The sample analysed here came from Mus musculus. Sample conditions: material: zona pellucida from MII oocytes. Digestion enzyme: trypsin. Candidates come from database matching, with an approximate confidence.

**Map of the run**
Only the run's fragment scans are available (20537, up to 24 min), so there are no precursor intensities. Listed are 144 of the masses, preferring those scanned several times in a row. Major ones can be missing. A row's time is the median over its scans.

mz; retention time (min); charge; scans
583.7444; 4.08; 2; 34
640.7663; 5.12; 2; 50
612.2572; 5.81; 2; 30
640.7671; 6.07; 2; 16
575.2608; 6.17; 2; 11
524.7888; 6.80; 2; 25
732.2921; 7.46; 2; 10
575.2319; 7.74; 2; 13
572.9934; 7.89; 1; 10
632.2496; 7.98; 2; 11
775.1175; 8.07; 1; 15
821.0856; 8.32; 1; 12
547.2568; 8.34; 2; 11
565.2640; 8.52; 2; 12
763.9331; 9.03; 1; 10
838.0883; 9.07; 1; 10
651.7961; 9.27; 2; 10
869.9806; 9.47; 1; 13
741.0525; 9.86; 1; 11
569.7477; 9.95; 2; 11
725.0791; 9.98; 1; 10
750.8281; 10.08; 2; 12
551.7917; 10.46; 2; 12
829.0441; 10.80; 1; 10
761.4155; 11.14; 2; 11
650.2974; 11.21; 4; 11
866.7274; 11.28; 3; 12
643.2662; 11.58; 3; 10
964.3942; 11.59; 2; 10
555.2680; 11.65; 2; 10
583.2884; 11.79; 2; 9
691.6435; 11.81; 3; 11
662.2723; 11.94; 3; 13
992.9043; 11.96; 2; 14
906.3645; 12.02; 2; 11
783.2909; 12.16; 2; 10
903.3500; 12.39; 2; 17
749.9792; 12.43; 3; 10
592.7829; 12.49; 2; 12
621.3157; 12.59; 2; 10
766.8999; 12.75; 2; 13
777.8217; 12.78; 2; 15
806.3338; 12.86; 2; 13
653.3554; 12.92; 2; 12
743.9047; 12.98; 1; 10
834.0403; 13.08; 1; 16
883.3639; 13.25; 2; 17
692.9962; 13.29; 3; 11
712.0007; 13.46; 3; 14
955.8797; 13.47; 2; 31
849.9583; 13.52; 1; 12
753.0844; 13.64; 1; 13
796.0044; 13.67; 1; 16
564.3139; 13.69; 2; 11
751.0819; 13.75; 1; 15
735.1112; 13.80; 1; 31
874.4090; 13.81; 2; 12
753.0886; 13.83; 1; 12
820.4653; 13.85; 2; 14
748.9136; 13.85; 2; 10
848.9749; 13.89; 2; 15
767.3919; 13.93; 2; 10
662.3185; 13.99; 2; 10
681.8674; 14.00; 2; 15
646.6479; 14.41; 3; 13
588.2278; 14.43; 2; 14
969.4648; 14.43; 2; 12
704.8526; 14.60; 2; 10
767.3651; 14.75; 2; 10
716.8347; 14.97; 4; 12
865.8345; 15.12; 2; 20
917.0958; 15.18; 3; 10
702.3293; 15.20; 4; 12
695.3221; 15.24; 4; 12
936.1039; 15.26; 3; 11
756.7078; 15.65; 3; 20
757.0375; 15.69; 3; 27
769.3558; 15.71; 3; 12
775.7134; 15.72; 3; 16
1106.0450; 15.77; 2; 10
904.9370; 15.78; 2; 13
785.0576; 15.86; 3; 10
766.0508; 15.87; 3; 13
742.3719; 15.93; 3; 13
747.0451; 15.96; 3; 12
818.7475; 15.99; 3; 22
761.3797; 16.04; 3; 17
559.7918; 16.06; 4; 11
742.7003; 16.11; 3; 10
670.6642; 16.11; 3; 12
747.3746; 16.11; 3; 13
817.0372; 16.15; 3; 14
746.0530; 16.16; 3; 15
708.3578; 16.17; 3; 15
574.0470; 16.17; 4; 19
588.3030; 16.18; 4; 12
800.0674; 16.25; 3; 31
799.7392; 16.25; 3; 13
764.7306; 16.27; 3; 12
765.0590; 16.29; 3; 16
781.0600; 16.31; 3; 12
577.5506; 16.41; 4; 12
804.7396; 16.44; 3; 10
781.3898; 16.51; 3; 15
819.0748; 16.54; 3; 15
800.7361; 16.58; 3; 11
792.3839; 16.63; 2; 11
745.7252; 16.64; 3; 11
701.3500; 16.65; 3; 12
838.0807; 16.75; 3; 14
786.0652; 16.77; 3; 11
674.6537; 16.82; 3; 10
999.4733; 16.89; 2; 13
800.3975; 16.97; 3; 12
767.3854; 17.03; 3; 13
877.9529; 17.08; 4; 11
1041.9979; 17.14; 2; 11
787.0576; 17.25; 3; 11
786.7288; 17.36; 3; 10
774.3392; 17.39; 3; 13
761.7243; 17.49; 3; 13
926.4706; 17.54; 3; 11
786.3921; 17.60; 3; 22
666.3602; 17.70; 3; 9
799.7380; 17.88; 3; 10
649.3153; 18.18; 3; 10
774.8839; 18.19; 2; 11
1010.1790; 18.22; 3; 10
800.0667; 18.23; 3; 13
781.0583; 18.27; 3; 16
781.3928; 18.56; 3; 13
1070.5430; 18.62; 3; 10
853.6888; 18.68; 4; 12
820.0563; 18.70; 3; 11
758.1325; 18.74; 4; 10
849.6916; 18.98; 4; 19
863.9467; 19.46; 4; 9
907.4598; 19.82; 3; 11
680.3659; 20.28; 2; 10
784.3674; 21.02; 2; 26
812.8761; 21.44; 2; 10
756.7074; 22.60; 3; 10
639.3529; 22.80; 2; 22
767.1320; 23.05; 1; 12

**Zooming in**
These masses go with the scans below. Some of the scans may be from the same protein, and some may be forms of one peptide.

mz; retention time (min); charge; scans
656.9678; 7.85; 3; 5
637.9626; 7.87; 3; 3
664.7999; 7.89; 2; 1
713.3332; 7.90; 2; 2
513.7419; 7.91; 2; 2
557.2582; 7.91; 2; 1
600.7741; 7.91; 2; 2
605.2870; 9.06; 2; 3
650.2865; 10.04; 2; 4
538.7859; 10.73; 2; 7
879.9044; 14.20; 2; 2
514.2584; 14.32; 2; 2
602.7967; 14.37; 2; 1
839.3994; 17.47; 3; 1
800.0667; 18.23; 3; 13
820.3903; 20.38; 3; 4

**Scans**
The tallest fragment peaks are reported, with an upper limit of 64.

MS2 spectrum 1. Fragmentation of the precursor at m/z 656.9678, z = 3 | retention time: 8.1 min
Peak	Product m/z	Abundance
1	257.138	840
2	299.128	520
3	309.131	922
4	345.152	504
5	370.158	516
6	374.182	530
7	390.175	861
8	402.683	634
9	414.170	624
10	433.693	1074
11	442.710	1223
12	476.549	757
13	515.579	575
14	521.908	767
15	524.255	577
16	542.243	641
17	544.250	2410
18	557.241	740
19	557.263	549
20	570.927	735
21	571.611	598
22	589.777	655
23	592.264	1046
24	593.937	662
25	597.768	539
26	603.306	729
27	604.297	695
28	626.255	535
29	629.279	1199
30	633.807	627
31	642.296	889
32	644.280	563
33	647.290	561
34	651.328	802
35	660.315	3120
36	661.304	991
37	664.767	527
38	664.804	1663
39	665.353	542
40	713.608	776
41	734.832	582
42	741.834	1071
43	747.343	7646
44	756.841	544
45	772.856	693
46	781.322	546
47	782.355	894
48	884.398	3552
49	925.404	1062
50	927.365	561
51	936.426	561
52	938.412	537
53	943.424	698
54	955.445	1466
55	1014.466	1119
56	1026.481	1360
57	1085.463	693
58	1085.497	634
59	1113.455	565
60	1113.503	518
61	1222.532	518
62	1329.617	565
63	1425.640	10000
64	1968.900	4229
ID: (+57.02)-TTFHPAGSSAAHSGHYQR [tentative]; TTFH(+57.02)PAGSSAAHSGHYQR [doubtful]
Same sequence; the site is what is uncertain.
Peaks accounted for under the best match: 374.182 y6 2+; 442.710 y7 2+; 544.250 b4; 557.263 y10 2+; 592.264 y11-NH3 2+; 603.306 y4; 629.279 y12 2+; 660.315 y5; 664.804 y13 2+; 747.343 y6; 772.856 y15-H2O 2+; 884.398 y7; 925.404 b9-H2O; 938.412 y8-NH3; 943.424 b9; 955.445 y8; 1014.466 b10; 1026.481 y9; 1085.497 b11; 1113.503 y10; 1425.640 y14; 1968.900 p

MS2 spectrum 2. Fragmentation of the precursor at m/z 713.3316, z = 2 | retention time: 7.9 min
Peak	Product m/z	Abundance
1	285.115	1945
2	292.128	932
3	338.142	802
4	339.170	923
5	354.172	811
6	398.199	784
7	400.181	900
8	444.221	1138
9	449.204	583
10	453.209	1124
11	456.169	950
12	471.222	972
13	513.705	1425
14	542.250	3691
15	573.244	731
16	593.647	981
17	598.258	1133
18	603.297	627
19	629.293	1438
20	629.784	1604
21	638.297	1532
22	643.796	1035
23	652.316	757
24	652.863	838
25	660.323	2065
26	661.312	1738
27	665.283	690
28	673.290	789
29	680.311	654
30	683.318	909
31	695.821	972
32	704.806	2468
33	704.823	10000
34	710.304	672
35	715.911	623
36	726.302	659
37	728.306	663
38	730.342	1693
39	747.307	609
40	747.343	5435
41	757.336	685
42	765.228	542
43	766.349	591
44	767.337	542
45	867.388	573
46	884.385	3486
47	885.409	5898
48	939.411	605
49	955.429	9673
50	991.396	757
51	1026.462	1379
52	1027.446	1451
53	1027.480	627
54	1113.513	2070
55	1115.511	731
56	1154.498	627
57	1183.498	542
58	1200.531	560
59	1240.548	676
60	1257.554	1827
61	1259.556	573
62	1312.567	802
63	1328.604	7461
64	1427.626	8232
ID: PAGSSAAHSGHYQR [confident]
Peaks accounted for: 400.181 b5; 453.209 b6-H2O; 471.222 b6; 542.250 b7; 603.297 y4; 629.293 y12 2+; 660.323 y5; 661.312 b8-H2O; 704.823 p-NH3 2+; 747.343 y6; 766.349 b9; 867.388 y7-NH3; 1113.513 y10; 1200.531 y11; 1240.548 y12-NH3; 1257.554 y12; 1328.604 y13

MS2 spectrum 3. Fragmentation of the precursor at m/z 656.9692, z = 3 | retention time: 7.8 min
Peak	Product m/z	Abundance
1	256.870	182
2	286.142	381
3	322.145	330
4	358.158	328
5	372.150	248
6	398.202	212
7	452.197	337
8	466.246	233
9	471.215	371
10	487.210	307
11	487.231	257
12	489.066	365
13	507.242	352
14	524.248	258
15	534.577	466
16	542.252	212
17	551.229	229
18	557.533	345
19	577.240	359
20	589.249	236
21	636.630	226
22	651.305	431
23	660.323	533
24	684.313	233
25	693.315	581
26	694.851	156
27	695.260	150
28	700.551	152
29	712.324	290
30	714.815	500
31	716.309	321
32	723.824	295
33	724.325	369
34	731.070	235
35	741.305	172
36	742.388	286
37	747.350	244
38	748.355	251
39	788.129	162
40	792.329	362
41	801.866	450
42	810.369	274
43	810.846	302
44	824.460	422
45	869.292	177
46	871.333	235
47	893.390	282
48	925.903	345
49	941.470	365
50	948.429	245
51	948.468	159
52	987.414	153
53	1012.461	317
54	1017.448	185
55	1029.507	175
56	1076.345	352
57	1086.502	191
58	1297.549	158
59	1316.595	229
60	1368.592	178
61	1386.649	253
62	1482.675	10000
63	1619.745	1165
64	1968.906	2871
ID: TTFHPAGSSAAH(+57.02)SGHYQR [leaning]
Peaks accounted for: 322.145 y5-NH3 2+; 466.246 y3; 471.215 y7 2+; 487.231 b4; 542.252 y9 2+; 651.305 p-NH3 3+; 660.323 y5; 684.313 y13-H2O 2+; 693.315 y13 2+; 747.350 y6; 801.866 y15-NH3 2+; 810.369 y15 2+; 925.903 y17-NH3 2+; 1012.461 y8; 1297.549 y12-NH3; 1368.592 y13-NH3; 1482.675 y14; 1619.745 y15; 1968.906 p

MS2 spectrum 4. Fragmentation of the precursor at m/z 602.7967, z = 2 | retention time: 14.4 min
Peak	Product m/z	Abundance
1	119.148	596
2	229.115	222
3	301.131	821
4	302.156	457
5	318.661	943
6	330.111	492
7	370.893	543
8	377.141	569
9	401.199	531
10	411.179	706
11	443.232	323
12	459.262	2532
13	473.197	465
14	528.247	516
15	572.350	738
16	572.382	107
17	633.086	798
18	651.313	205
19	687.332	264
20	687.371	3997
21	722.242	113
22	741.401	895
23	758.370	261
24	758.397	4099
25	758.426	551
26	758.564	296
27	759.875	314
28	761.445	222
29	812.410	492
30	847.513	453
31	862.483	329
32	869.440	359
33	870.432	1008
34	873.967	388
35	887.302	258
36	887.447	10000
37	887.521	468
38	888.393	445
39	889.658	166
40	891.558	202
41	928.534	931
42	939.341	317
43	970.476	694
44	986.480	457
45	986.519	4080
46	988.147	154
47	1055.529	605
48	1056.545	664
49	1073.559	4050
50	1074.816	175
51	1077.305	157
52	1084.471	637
ID: MSVEADINGLR [confident]
Peaks accounted for: 229.115 int VE; 459.262 y4; 572.350 y5; 687.371 y6; 741.401 y7-NH3; 758.426 y7; 869.440 y8-H2O; 870.432 y8-NH3; 887.447 y8; 986.519 y9; 1055.529 y10-H2O; 1056.545 y10-NH3; 1073.559 y10

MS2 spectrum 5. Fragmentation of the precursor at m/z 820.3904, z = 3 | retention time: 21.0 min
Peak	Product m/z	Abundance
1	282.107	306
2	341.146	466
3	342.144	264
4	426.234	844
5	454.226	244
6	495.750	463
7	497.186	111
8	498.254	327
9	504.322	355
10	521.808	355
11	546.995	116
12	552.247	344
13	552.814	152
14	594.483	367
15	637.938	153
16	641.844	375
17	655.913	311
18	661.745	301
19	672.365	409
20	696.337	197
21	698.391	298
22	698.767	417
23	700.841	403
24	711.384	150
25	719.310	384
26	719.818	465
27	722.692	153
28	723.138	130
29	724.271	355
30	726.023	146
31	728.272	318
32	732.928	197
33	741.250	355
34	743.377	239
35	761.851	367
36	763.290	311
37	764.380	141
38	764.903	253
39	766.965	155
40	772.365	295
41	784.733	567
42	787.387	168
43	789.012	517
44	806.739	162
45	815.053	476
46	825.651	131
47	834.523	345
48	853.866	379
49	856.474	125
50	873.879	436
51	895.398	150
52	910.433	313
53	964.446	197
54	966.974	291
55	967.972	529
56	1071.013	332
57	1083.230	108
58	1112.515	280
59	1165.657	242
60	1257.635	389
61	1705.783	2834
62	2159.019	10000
ID: GDKILLNAC(+57.02)C(+57.02)PGWVRTDMAGPK [doubtful]
Peaks accounted for: 1071.013 b19-H2O 2+; 1705.783 y15; 2159.019 b19

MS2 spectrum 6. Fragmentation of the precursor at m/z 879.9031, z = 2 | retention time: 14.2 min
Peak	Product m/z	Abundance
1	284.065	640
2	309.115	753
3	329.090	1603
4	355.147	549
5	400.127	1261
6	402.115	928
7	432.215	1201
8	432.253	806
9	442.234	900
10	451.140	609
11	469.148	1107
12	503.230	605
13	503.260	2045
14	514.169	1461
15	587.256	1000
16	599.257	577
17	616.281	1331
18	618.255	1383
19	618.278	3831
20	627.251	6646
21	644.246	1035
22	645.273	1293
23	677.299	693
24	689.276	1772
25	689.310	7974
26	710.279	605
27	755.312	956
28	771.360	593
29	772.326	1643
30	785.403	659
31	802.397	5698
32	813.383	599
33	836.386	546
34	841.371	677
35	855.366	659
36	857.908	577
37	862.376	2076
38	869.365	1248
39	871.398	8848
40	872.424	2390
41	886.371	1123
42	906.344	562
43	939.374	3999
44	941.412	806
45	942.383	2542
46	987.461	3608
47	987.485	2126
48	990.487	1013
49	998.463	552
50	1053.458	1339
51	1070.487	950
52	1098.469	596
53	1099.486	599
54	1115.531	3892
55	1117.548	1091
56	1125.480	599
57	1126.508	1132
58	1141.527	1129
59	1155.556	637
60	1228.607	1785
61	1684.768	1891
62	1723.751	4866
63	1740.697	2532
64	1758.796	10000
ID: (+57.02)-QC(+57.02)ANLQNAIADAEQR [doubtful]
Peaks accounted for: 329.090 b2-NH3; 400.127 b3-NH3; 432.215 y3; 503.260 y4; 514.169 b4-NH3; 618.278 y5; 627.251 b5-NH3; 689.310 y6; 755.312 b6-NH3; 772.326 b6; 802.397 y7; 871.398 p-NH3 2+; 886.371 b7; 987.485 y9; 1053.458 b9-NH3; 1070.487 b9; 1115.531 y10; 1141.527 b10; 1228.607 y11; 1758.796 p

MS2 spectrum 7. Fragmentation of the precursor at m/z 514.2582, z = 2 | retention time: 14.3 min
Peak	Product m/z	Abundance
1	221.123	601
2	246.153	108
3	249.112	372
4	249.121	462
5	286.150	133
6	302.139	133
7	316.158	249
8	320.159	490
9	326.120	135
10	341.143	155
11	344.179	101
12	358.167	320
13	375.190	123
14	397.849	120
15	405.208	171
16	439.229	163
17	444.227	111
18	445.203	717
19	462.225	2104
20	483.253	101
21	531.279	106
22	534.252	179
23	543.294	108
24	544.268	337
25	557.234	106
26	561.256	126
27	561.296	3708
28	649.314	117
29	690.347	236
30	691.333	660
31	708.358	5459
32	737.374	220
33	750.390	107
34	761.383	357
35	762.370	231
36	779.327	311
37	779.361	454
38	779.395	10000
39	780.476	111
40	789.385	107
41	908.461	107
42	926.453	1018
ID: TFAFVSEAR [confident]
Peaks accounted for: 221.123 a2; 246.153 y2; 249.121 b2; 320.159 b3; 358.167 y3-NH3; 375.190 y3; 405.208 int AFVS; 445.203 y4-NH3; 462.225 y4; 544.268 y5-NH3; 561.296 y5; 690.347 y6-H2O; 691.333 y6-NH3; 708.358 y6; 761.383 y7-H2O; 762.370 y7-NH3; 779.395 y7; 908.461 y8-H2O; 926.453 y8

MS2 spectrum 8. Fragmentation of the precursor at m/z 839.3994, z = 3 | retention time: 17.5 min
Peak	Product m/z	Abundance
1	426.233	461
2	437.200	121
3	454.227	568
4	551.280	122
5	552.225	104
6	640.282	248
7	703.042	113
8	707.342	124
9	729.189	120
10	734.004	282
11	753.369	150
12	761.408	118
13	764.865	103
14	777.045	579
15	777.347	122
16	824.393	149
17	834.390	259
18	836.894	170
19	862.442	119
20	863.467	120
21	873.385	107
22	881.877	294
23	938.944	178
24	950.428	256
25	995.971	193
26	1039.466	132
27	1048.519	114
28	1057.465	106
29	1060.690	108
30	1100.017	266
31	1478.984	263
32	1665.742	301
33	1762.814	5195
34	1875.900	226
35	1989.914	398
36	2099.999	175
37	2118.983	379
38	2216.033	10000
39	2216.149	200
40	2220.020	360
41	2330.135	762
ID: no confident match

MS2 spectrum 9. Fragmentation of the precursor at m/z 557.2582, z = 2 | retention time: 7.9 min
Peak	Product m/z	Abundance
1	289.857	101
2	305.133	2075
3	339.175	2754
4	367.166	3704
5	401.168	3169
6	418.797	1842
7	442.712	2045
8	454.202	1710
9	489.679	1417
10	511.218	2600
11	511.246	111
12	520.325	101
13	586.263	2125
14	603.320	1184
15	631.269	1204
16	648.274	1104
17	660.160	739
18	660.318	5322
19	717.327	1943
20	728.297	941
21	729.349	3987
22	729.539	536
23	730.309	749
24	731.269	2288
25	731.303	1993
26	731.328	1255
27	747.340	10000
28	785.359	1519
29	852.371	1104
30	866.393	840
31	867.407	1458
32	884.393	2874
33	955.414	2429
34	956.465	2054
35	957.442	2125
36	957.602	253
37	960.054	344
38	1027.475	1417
Compared with scan 2, the neutral mass is about 312.15 Da lighter. The peaks in common include scan 2's y5 and y6. Moved by the same mass: scan 2's b9 to 454.202 (b5 here).
ID: SAAHSGHYQR [confident]
Peaks accounted for: 339.175 a4; 367.166 b4; 442.712 y7 2+; 454.202 b5; 511.218 b6; 586.263 y4-NH3; 648.274 b7; 660.318 y5; 730.309 y6-NH3; 747.340 y6; 866.393 y7-H2O; 884.393 y7

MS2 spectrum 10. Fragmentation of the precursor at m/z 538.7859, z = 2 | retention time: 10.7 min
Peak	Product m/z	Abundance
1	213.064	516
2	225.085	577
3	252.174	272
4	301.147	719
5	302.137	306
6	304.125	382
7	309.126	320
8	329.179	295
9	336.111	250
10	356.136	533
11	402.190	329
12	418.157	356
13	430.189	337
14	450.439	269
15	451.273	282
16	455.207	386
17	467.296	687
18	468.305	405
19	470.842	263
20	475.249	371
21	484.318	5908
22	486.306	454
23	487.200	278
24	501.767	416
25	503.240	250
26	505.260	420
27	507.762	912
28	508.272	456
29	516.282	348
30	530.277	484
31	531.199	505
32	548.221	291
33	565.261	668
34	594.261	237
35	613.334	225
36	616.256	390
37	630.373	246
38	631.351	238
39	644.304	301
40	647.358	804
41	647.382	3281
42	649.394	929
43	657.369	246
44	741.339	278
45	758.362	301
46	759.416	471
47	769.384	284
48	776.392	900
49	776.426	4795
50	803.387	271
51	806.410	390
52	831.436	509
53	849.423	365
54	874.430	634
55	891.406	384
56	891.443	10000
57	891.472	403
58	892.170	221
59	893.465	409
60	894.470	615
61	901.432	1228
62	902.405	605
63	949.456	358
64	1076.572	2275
ID: K(+57.02)DEYPLVR [tentative]; (+57.02)-KDEYPLVR [doubtful]
Same sequence; the site is what is uncertain.
Peaks accounted for under the best match: 301.147 b2; 402.190 b6 2+; 430.189 b3; 467.296 y4-NH3; 484.318 y4; 530.277 p-NH3 2+; 647.382 y5; 776.426 y6; 803.387 b6; 874.430 y7-NH3; 891.443 y7

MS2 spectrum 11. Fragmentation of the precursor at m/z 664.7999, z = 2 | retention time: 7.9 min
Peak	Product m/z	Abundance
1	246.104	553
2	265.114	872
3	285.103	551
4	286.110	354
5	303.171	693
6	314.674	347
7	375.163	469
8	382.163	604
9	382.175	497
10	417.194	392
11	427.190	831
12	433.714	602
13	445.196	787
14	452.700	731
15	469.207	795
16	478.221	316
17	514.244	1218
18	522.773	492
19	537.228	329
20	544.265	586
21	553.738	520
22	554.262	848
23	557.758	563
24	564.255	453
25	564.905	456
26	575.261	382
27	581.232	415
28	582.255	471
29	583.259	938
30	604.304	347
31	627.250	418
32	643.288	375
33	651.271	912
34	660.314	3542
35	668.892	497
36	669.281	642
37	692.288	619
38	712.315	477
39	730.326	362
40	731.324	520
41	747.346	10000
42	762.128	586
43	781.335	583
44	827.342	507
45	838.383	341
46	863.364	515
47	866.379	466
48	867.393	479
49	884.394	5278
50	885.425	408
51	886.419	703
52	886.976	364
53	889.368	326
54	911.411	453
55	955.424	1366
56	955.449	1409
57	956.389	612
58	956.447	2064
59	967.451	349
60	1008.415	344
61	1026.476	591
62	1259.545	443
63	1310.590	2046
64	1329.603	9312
Compared with scan 2, this peptide measures about 97.06 Da lighter. The peaks in common include scan 2's y5 and y6. Moved by the same mass: that scan's b7 to 445.196 (b6 here), b9 to 669.281 (b8 here).
ID: AGSSAAHSGHYQR [confident]
Peaks accounted for: 246.104 int SSA; 303.171 y2; 427.190 b6-H2O; 445.196 b6; 478.221 y8 2+; 554.262 a7; 564.255 b7-H2O; 582.255 b7; 643.288 y5-NH3; 651.271 b8-H2O; 660.314 y5; 669.281 b8; 730.326 y6-NH3; 747.346 y6; 863.364 b10; 866.379 y7-H2O; 884.394 y7; 955.449 y8; 1008.415 b11-H2O; 1026.476 y9

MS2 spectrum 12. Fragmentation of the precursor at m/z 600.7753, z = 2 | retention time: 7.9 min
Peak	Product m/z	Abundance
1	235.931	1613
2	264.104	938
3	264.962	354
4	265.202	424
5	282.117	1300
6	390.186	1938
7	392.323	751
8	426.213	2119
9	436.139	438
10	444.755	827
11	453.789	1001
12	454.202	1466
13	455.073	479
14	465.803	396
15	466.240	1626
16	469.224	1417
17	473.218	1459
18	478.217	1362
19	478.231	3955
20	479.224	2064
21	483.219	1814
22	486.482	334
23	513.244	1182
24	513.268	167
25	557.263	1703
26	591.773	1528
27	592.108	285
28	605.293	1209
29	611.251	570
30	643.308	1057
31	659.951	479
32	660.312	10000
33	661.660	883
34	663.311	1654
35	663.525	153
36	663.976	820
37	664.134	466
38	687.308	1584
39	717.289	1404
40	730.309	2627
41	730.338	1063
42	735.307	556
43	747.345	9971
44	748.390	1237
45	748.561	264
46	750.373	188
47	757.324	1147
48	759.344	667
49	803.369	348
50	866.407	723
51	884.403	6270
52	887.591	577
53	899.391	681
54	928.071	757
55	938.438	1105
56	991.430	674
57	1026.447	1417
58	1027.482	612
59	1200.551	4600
Relative to scan 9, the neutral mass is about 87.03 Da heavier. Shared peaks include scan 9's y5, y6 and y7. Shifted by that mass: that scan's b4 to 454.202 (b5 here), b7 to 735.307 (b8 here).
ID: SSAAHSGHYQR [confident]
Peaks accounted for: 282.117 int HSG; 454.202 b5; 466.240 y3; 469.224 y8-H2O 2+; 478.231 y8 2+; 557.263 y10 2+; 591.773 p-H2O 2+; 660.312 y5; 730.338 y6-NH3; 735.307 b8; 747.345 y6; 866.407 y7-H2O; 884.403 y7; 938.438 y8-NH3; 1026.447 b10; 1200.551 p

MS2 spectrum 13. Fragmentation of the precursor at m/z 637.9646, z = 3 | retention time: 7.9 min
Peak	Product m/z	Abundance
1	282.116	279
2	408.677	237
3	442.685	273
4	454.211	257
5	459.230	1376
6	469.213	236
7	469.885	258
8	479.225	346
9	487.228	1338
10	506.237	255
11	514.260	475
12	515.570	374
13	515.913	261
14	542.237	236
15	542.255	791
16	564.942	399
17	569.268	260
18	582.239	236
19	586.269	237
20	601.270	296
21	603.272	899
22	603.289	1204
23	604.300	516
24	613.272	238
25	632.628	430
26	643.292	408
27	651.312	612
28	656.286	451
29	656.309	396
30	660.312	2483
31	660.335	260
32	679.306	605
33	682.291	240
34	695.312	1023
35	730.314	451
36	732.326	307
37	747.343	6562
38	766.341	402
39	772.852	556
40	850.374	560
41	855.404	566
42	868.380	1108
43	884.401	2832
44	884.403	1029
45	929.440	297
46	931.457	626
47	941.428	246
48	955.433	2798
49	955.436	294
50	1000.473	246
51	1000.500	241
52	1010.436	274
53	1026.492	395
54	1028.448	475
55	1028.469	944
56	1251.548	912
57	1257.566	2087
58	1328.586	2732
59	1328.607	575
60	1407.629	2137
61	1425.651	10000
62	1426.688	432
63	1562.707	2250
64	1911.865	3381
Compared with scan 2, the neutral mass is about 486.22 Da heavier. Recurring here: that scan's y4, y5, y6, y12 and y13. Moved by the same mass: scan 2's b7 to 1028.469 (b11 here).
ID: TTFHPAGSSAAHSGHYQR [confident]
Peaks accounted for: 282.116 int HSG; 459.230 a4; 469.213 b4-H2O; 479.225 b10 2+; 487.228 b4; 586.269 y4-NH3; 603.289 y4; 643.292 y5-NH3; 656.286 y13-NH3 2+; 660.312 y5; 730.314 y6-NH3; 747.343 y6; 772.852 y15-H2O 2+; 855.404 y16 2+; 868.380 b9-H2O; 884.403 y7; 955.436 y8; 1000.473 a11; 1026.492 y9; 1028.469 b11; 1257.566 y12; 1328.607 y13; 1407.629 y14-H2O; 1425.651 y14; 1562.707 y15; 1911.865 p

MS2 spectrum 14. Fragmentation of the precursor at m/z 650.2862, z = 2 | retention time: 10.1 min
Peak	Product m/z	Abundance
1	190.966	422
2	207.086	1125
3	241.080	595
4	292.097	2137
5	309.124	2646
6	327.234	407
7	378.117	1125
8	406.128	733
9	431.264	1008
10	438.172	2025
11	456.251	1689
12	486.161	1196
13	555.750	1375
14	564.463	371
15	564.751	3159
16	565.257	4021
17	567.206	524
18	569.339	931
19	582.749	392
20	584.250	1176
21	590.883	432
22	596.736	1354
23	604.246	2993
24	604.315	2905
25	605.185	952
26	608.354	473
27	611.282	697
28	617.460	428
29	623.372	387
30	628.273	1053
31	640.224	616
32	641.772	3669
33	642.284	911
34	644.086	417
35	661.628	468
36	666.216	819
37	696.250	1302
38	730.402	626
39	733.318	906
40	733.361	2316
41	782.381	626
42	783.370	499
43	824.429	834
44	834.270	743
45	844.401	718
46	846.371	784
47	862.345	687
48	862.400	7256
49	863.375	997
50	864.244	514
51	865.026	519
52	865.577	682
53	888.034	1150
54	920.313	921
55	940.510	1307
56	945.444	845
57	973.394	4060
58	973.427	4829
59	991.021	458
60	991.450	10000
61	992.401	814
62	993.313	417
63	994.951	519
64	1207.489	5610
ID: (+57.02)-NHEEEMNALR [leaning]; NH(+57.02)EEEMNALR [doubtful]
Same sequence; the site is what is uncertain.
Peaks accounted for under the best match: 292.097 b2-NH3; 309.124 b2; 438.172 b3; 456.251 y4-NH3; 555.750 y9-H2O 2+; 564.751 y9 2+; 565.257 y9 2+ iso1; 567.206 b4; 604.315 y5; 641.772 p-NH3 2+; 696.250 b5; 733.361 y6; 844.401 y7-H2O; 862.400 y7; 973.427 y8-H2O; 991.450 y8

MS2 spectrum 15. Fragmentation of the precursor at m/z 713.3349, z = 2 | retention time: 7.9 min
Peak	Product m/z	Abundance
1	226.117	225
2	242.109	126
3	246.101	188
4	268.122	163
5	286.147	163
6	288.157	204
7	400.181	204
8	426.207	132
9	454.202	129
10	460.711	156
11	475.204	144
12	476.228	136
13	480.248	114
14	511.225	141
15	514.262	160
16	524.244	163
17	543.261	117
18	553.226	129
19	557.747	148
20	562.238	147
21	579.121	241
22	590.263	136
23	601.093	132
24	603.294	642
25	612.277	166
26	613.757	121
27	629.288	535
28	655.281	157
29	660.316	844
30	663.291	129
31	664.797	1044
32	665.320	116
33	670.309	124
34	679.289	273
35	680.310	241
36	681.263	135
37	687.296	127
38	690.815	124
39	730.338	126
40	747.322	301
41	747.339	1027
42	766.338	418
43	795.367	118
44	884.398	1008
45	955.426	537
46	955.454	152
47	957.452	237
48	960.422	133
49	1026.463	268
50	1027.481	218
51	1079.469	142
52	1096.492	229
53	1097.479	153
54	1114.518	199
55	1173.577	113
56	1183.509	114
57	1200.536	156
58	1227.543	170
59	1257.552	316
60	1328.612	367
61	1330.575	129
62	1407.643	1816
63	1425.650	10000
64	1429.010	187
Same precursor as scan 2 and at about the same time. The peaks in common include that scan's b9, y4, y5, y6, y11, y12, y12 2+ and y13.
ID: PAGSSAAHSGHYQR [fairly confident]
Peaks accounted for: 226.117 b3; 286.147 y2-NH3; 400.181 b5; 524.244 b7-H2O; 562.238 b12 2+; 603.294 y4; 629.288 y12 2+; 660.316 y5; 664.797 y13 2+; 730.338 y6-NH3; 747.339 y6; 766.338 b9; 884.398 y7; 955.454 y8; 960.422 b11; 1026.463 y9; 1096.492 y10-NH3; 1183.509 y11-NH3; 1200.536 y11; 1257.552 y12; 1328.612 y13; 1425.650 p

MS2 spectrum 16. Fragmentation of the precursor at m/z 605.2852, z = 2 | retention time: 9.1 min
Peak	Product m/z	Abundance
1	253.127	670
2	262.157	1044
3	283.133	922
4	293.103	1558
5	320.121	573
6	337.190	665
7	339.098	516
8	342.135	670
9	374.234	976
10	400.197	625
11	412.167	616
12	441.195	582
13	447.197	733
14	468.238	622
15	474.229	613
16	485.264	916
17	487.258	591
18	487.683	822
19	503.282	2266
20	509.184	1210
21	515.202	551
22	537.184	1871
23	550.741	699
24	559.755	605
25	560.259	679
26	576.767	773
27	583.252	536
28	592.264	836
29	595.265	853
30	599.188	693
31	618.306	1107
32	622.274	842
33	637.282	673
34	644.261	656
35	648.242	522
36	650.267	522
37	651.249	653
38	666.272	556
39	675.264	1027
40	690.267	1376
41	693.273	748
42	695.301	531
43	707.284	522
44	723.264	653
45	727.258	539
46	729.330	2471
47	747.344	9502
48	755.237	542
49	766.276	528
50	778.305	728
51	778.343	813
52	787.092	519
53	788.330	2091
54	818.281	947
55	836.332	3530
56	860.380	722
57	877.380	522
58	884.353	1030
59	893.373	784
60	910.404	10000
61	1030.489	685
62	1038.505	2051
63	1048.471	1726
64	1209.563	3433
ID: GK(+114.03)YEDEINK [fairly confident]
Peaks accounted for: 283.133 b2-NH3; 374.234 y3; 447.197 y7-NH3 2+; 485.264 y4-H2O; 503.282 y4; 576.767 y8 2+; 592.264 b4; 618.306 y5; 650.267 int K(+114.03)YED; 690.267 b5-NH3; 707.284 b5; 729.330 y6-H2O; 747.344 y6; 836.332 b6; 893.373 y7-NH3; 910.404 y7; 1209.563 p

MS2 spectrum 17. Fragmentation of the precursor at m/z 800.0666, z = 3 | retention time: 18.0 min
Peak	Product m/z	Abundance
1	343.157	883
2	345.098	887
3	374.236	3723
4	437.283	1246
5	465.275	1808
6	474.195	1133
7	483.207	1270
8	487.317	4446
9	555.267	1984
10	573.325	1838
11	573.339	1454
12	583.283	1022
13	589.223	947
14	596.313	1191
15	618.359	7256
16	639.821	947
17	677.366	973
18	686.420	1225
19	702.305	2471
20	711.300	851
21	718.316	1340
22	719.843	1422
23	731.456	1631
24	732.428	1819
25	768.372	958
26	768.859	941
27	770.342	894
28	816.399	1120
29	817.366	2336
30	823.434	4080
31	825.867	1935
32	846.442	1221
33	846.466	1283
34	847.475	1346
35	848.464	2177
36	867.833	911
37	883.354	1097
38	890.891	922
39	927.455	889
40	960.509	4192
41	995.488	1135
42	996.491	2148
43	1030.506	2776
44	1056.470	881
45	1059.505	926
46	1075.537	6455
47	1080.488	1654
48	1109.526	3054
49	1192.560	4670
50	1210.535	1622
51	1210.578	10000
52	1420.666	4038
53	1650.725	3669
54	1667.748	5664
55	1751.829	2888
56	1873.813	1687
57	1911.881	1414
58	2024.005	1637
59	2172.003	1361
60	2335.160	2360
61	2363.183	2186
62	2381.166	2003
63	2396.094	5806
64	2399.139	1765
ID: YETELNLRM(+15.99)SVEADINGLRR at M+3 [tentative]; YETELN(+0.98)LRM(+15.99)SVEADINGLRR at M+2 [doubtful]
The 1 Da shift has two readings: isotope or deamidation.
Peaks accounted for under the best match: 823.434 y14 2+; 825.867 b14-NH3 2+; 1650.725 b14-NH3; 1667.748 b14

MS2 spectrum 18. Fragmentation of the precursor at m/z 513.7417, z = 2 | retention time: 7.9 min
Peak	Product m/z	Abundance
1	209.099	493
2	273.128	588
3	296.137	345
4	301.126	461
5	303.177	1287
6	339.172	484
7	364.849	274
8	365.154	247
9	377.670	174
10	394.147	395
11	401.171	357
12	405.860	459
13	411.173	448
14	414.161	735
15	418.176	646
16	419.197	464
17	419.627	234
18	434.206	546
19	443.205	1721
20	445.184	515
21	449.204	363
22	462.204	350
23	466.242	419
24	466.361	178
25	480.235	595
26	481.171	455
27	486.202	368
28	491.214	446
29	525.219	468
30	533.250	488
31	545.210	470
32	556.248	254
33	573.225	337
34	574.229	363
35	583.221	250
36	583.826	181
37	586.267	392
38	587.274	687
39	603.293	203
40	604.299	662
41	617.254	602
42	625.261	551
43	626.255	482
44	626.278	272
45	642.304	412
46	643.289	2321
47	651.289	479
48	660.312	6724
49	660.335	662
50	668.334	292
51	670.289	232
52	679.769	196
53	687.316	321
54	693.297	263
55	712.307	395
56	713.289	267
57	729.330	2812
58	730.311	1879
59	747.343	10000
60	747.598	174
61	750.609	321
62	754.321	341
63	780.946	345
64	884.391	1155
Relative to scan 9, the neutral mass is about 87.03 Da lighter. Shared peaks include that scan's y5, y6 and y7.
ID: AAHSGHYQR [confident]
Peaks accounted for: 209.099 int AH; 301.126 int HY; 303.177 y2; 418.176 b8-NH3 2+; 449.204 y3-NH3; 466.242 y3; 486.202 int GHYQ; 586.267 y4-NH3; 603.293 y4; 643.289 y5-NH3; 660.312 y5; 729.330 y6-H2O; 730.311 y6-NH3; 747.343 y6; 884.391 y7

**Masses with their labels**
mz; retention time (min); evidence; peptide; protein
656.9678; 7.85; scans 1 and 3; TTFHPAGSSAAH(+57.02)SGHYQR (uncertain); Zp2, if the peptide is right
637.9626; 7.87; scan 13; TTFHPAGSSAAHSGHYQR; Zp2
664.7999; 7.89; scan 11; AGSSAAHSGHYQR; Zp2
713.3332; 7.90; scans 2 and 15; PAGSSAAHSGHYQR; Zp2
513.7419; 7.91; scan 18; AAHSGHYQR; Zp2
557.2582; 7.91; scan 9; SAAHSGHYQR; Zp2
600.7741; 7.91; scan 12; SSAAHSGHYQR; Zp2
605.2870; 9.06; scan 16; GK(+114.03)YEDEINK; Predicted pseudogene 5478 (A0A2R8VHP3)
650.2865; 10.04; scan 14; (+57.02)-NHEEEMNALR (site uncertain); KRT14 of Homo sapiens (or a close relative), a contaminant
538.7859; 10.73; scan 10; K(+57.02)DEYPLVR (site uncertain); Zp2
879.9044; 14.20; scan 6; (+57.02)-QC(+57.02)ANLQNAIADAEQR (only a guess); KRT5 of Homo sapiens (or a close relative), a contaminant, if the peptide is right
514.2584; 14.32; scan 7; TFAFVSEAR; Zp2
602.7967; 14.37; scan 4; MSVEADINGLR; KRT14 of Homo sapiens (or a close relative), a contaminant
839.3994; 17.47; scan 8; unknown; -
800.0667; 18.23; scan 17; YETELNLRM(+15.99)SVEADINGLRR at M+3 (only a guess); KRT14 of Homo sapiens (or a close relative), a contaminant, if the peptide is right
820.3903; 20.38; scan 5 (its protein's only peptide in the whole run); GDKILLNAC(+57.02)C(+57.02)PGWVRTDMAGPK (only a guess); Cbr1, if the peptide is right (rests on one peptide)

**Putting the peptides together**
- Scans 2, 7, 9, 10, 11, 12, 13, 15 and 18: 8 peptides of Zona pellucida sperm-binding protein 2 (Zp2, P20239). These scans cover residues 504-511, 568-585 and 590-598 of its 713 residues. Scans 1 and 3 may belong here too.
- Scans 4 and 14: 2 peptides of Keratin, type I cytoskeletal 14 (KRT14, P02533, Homo sapiens), a common contaminant. These scans cover residues 212-222 and 252-261 of its 472 residues. Each could also come from a close relative. Scan 17 may belong here too.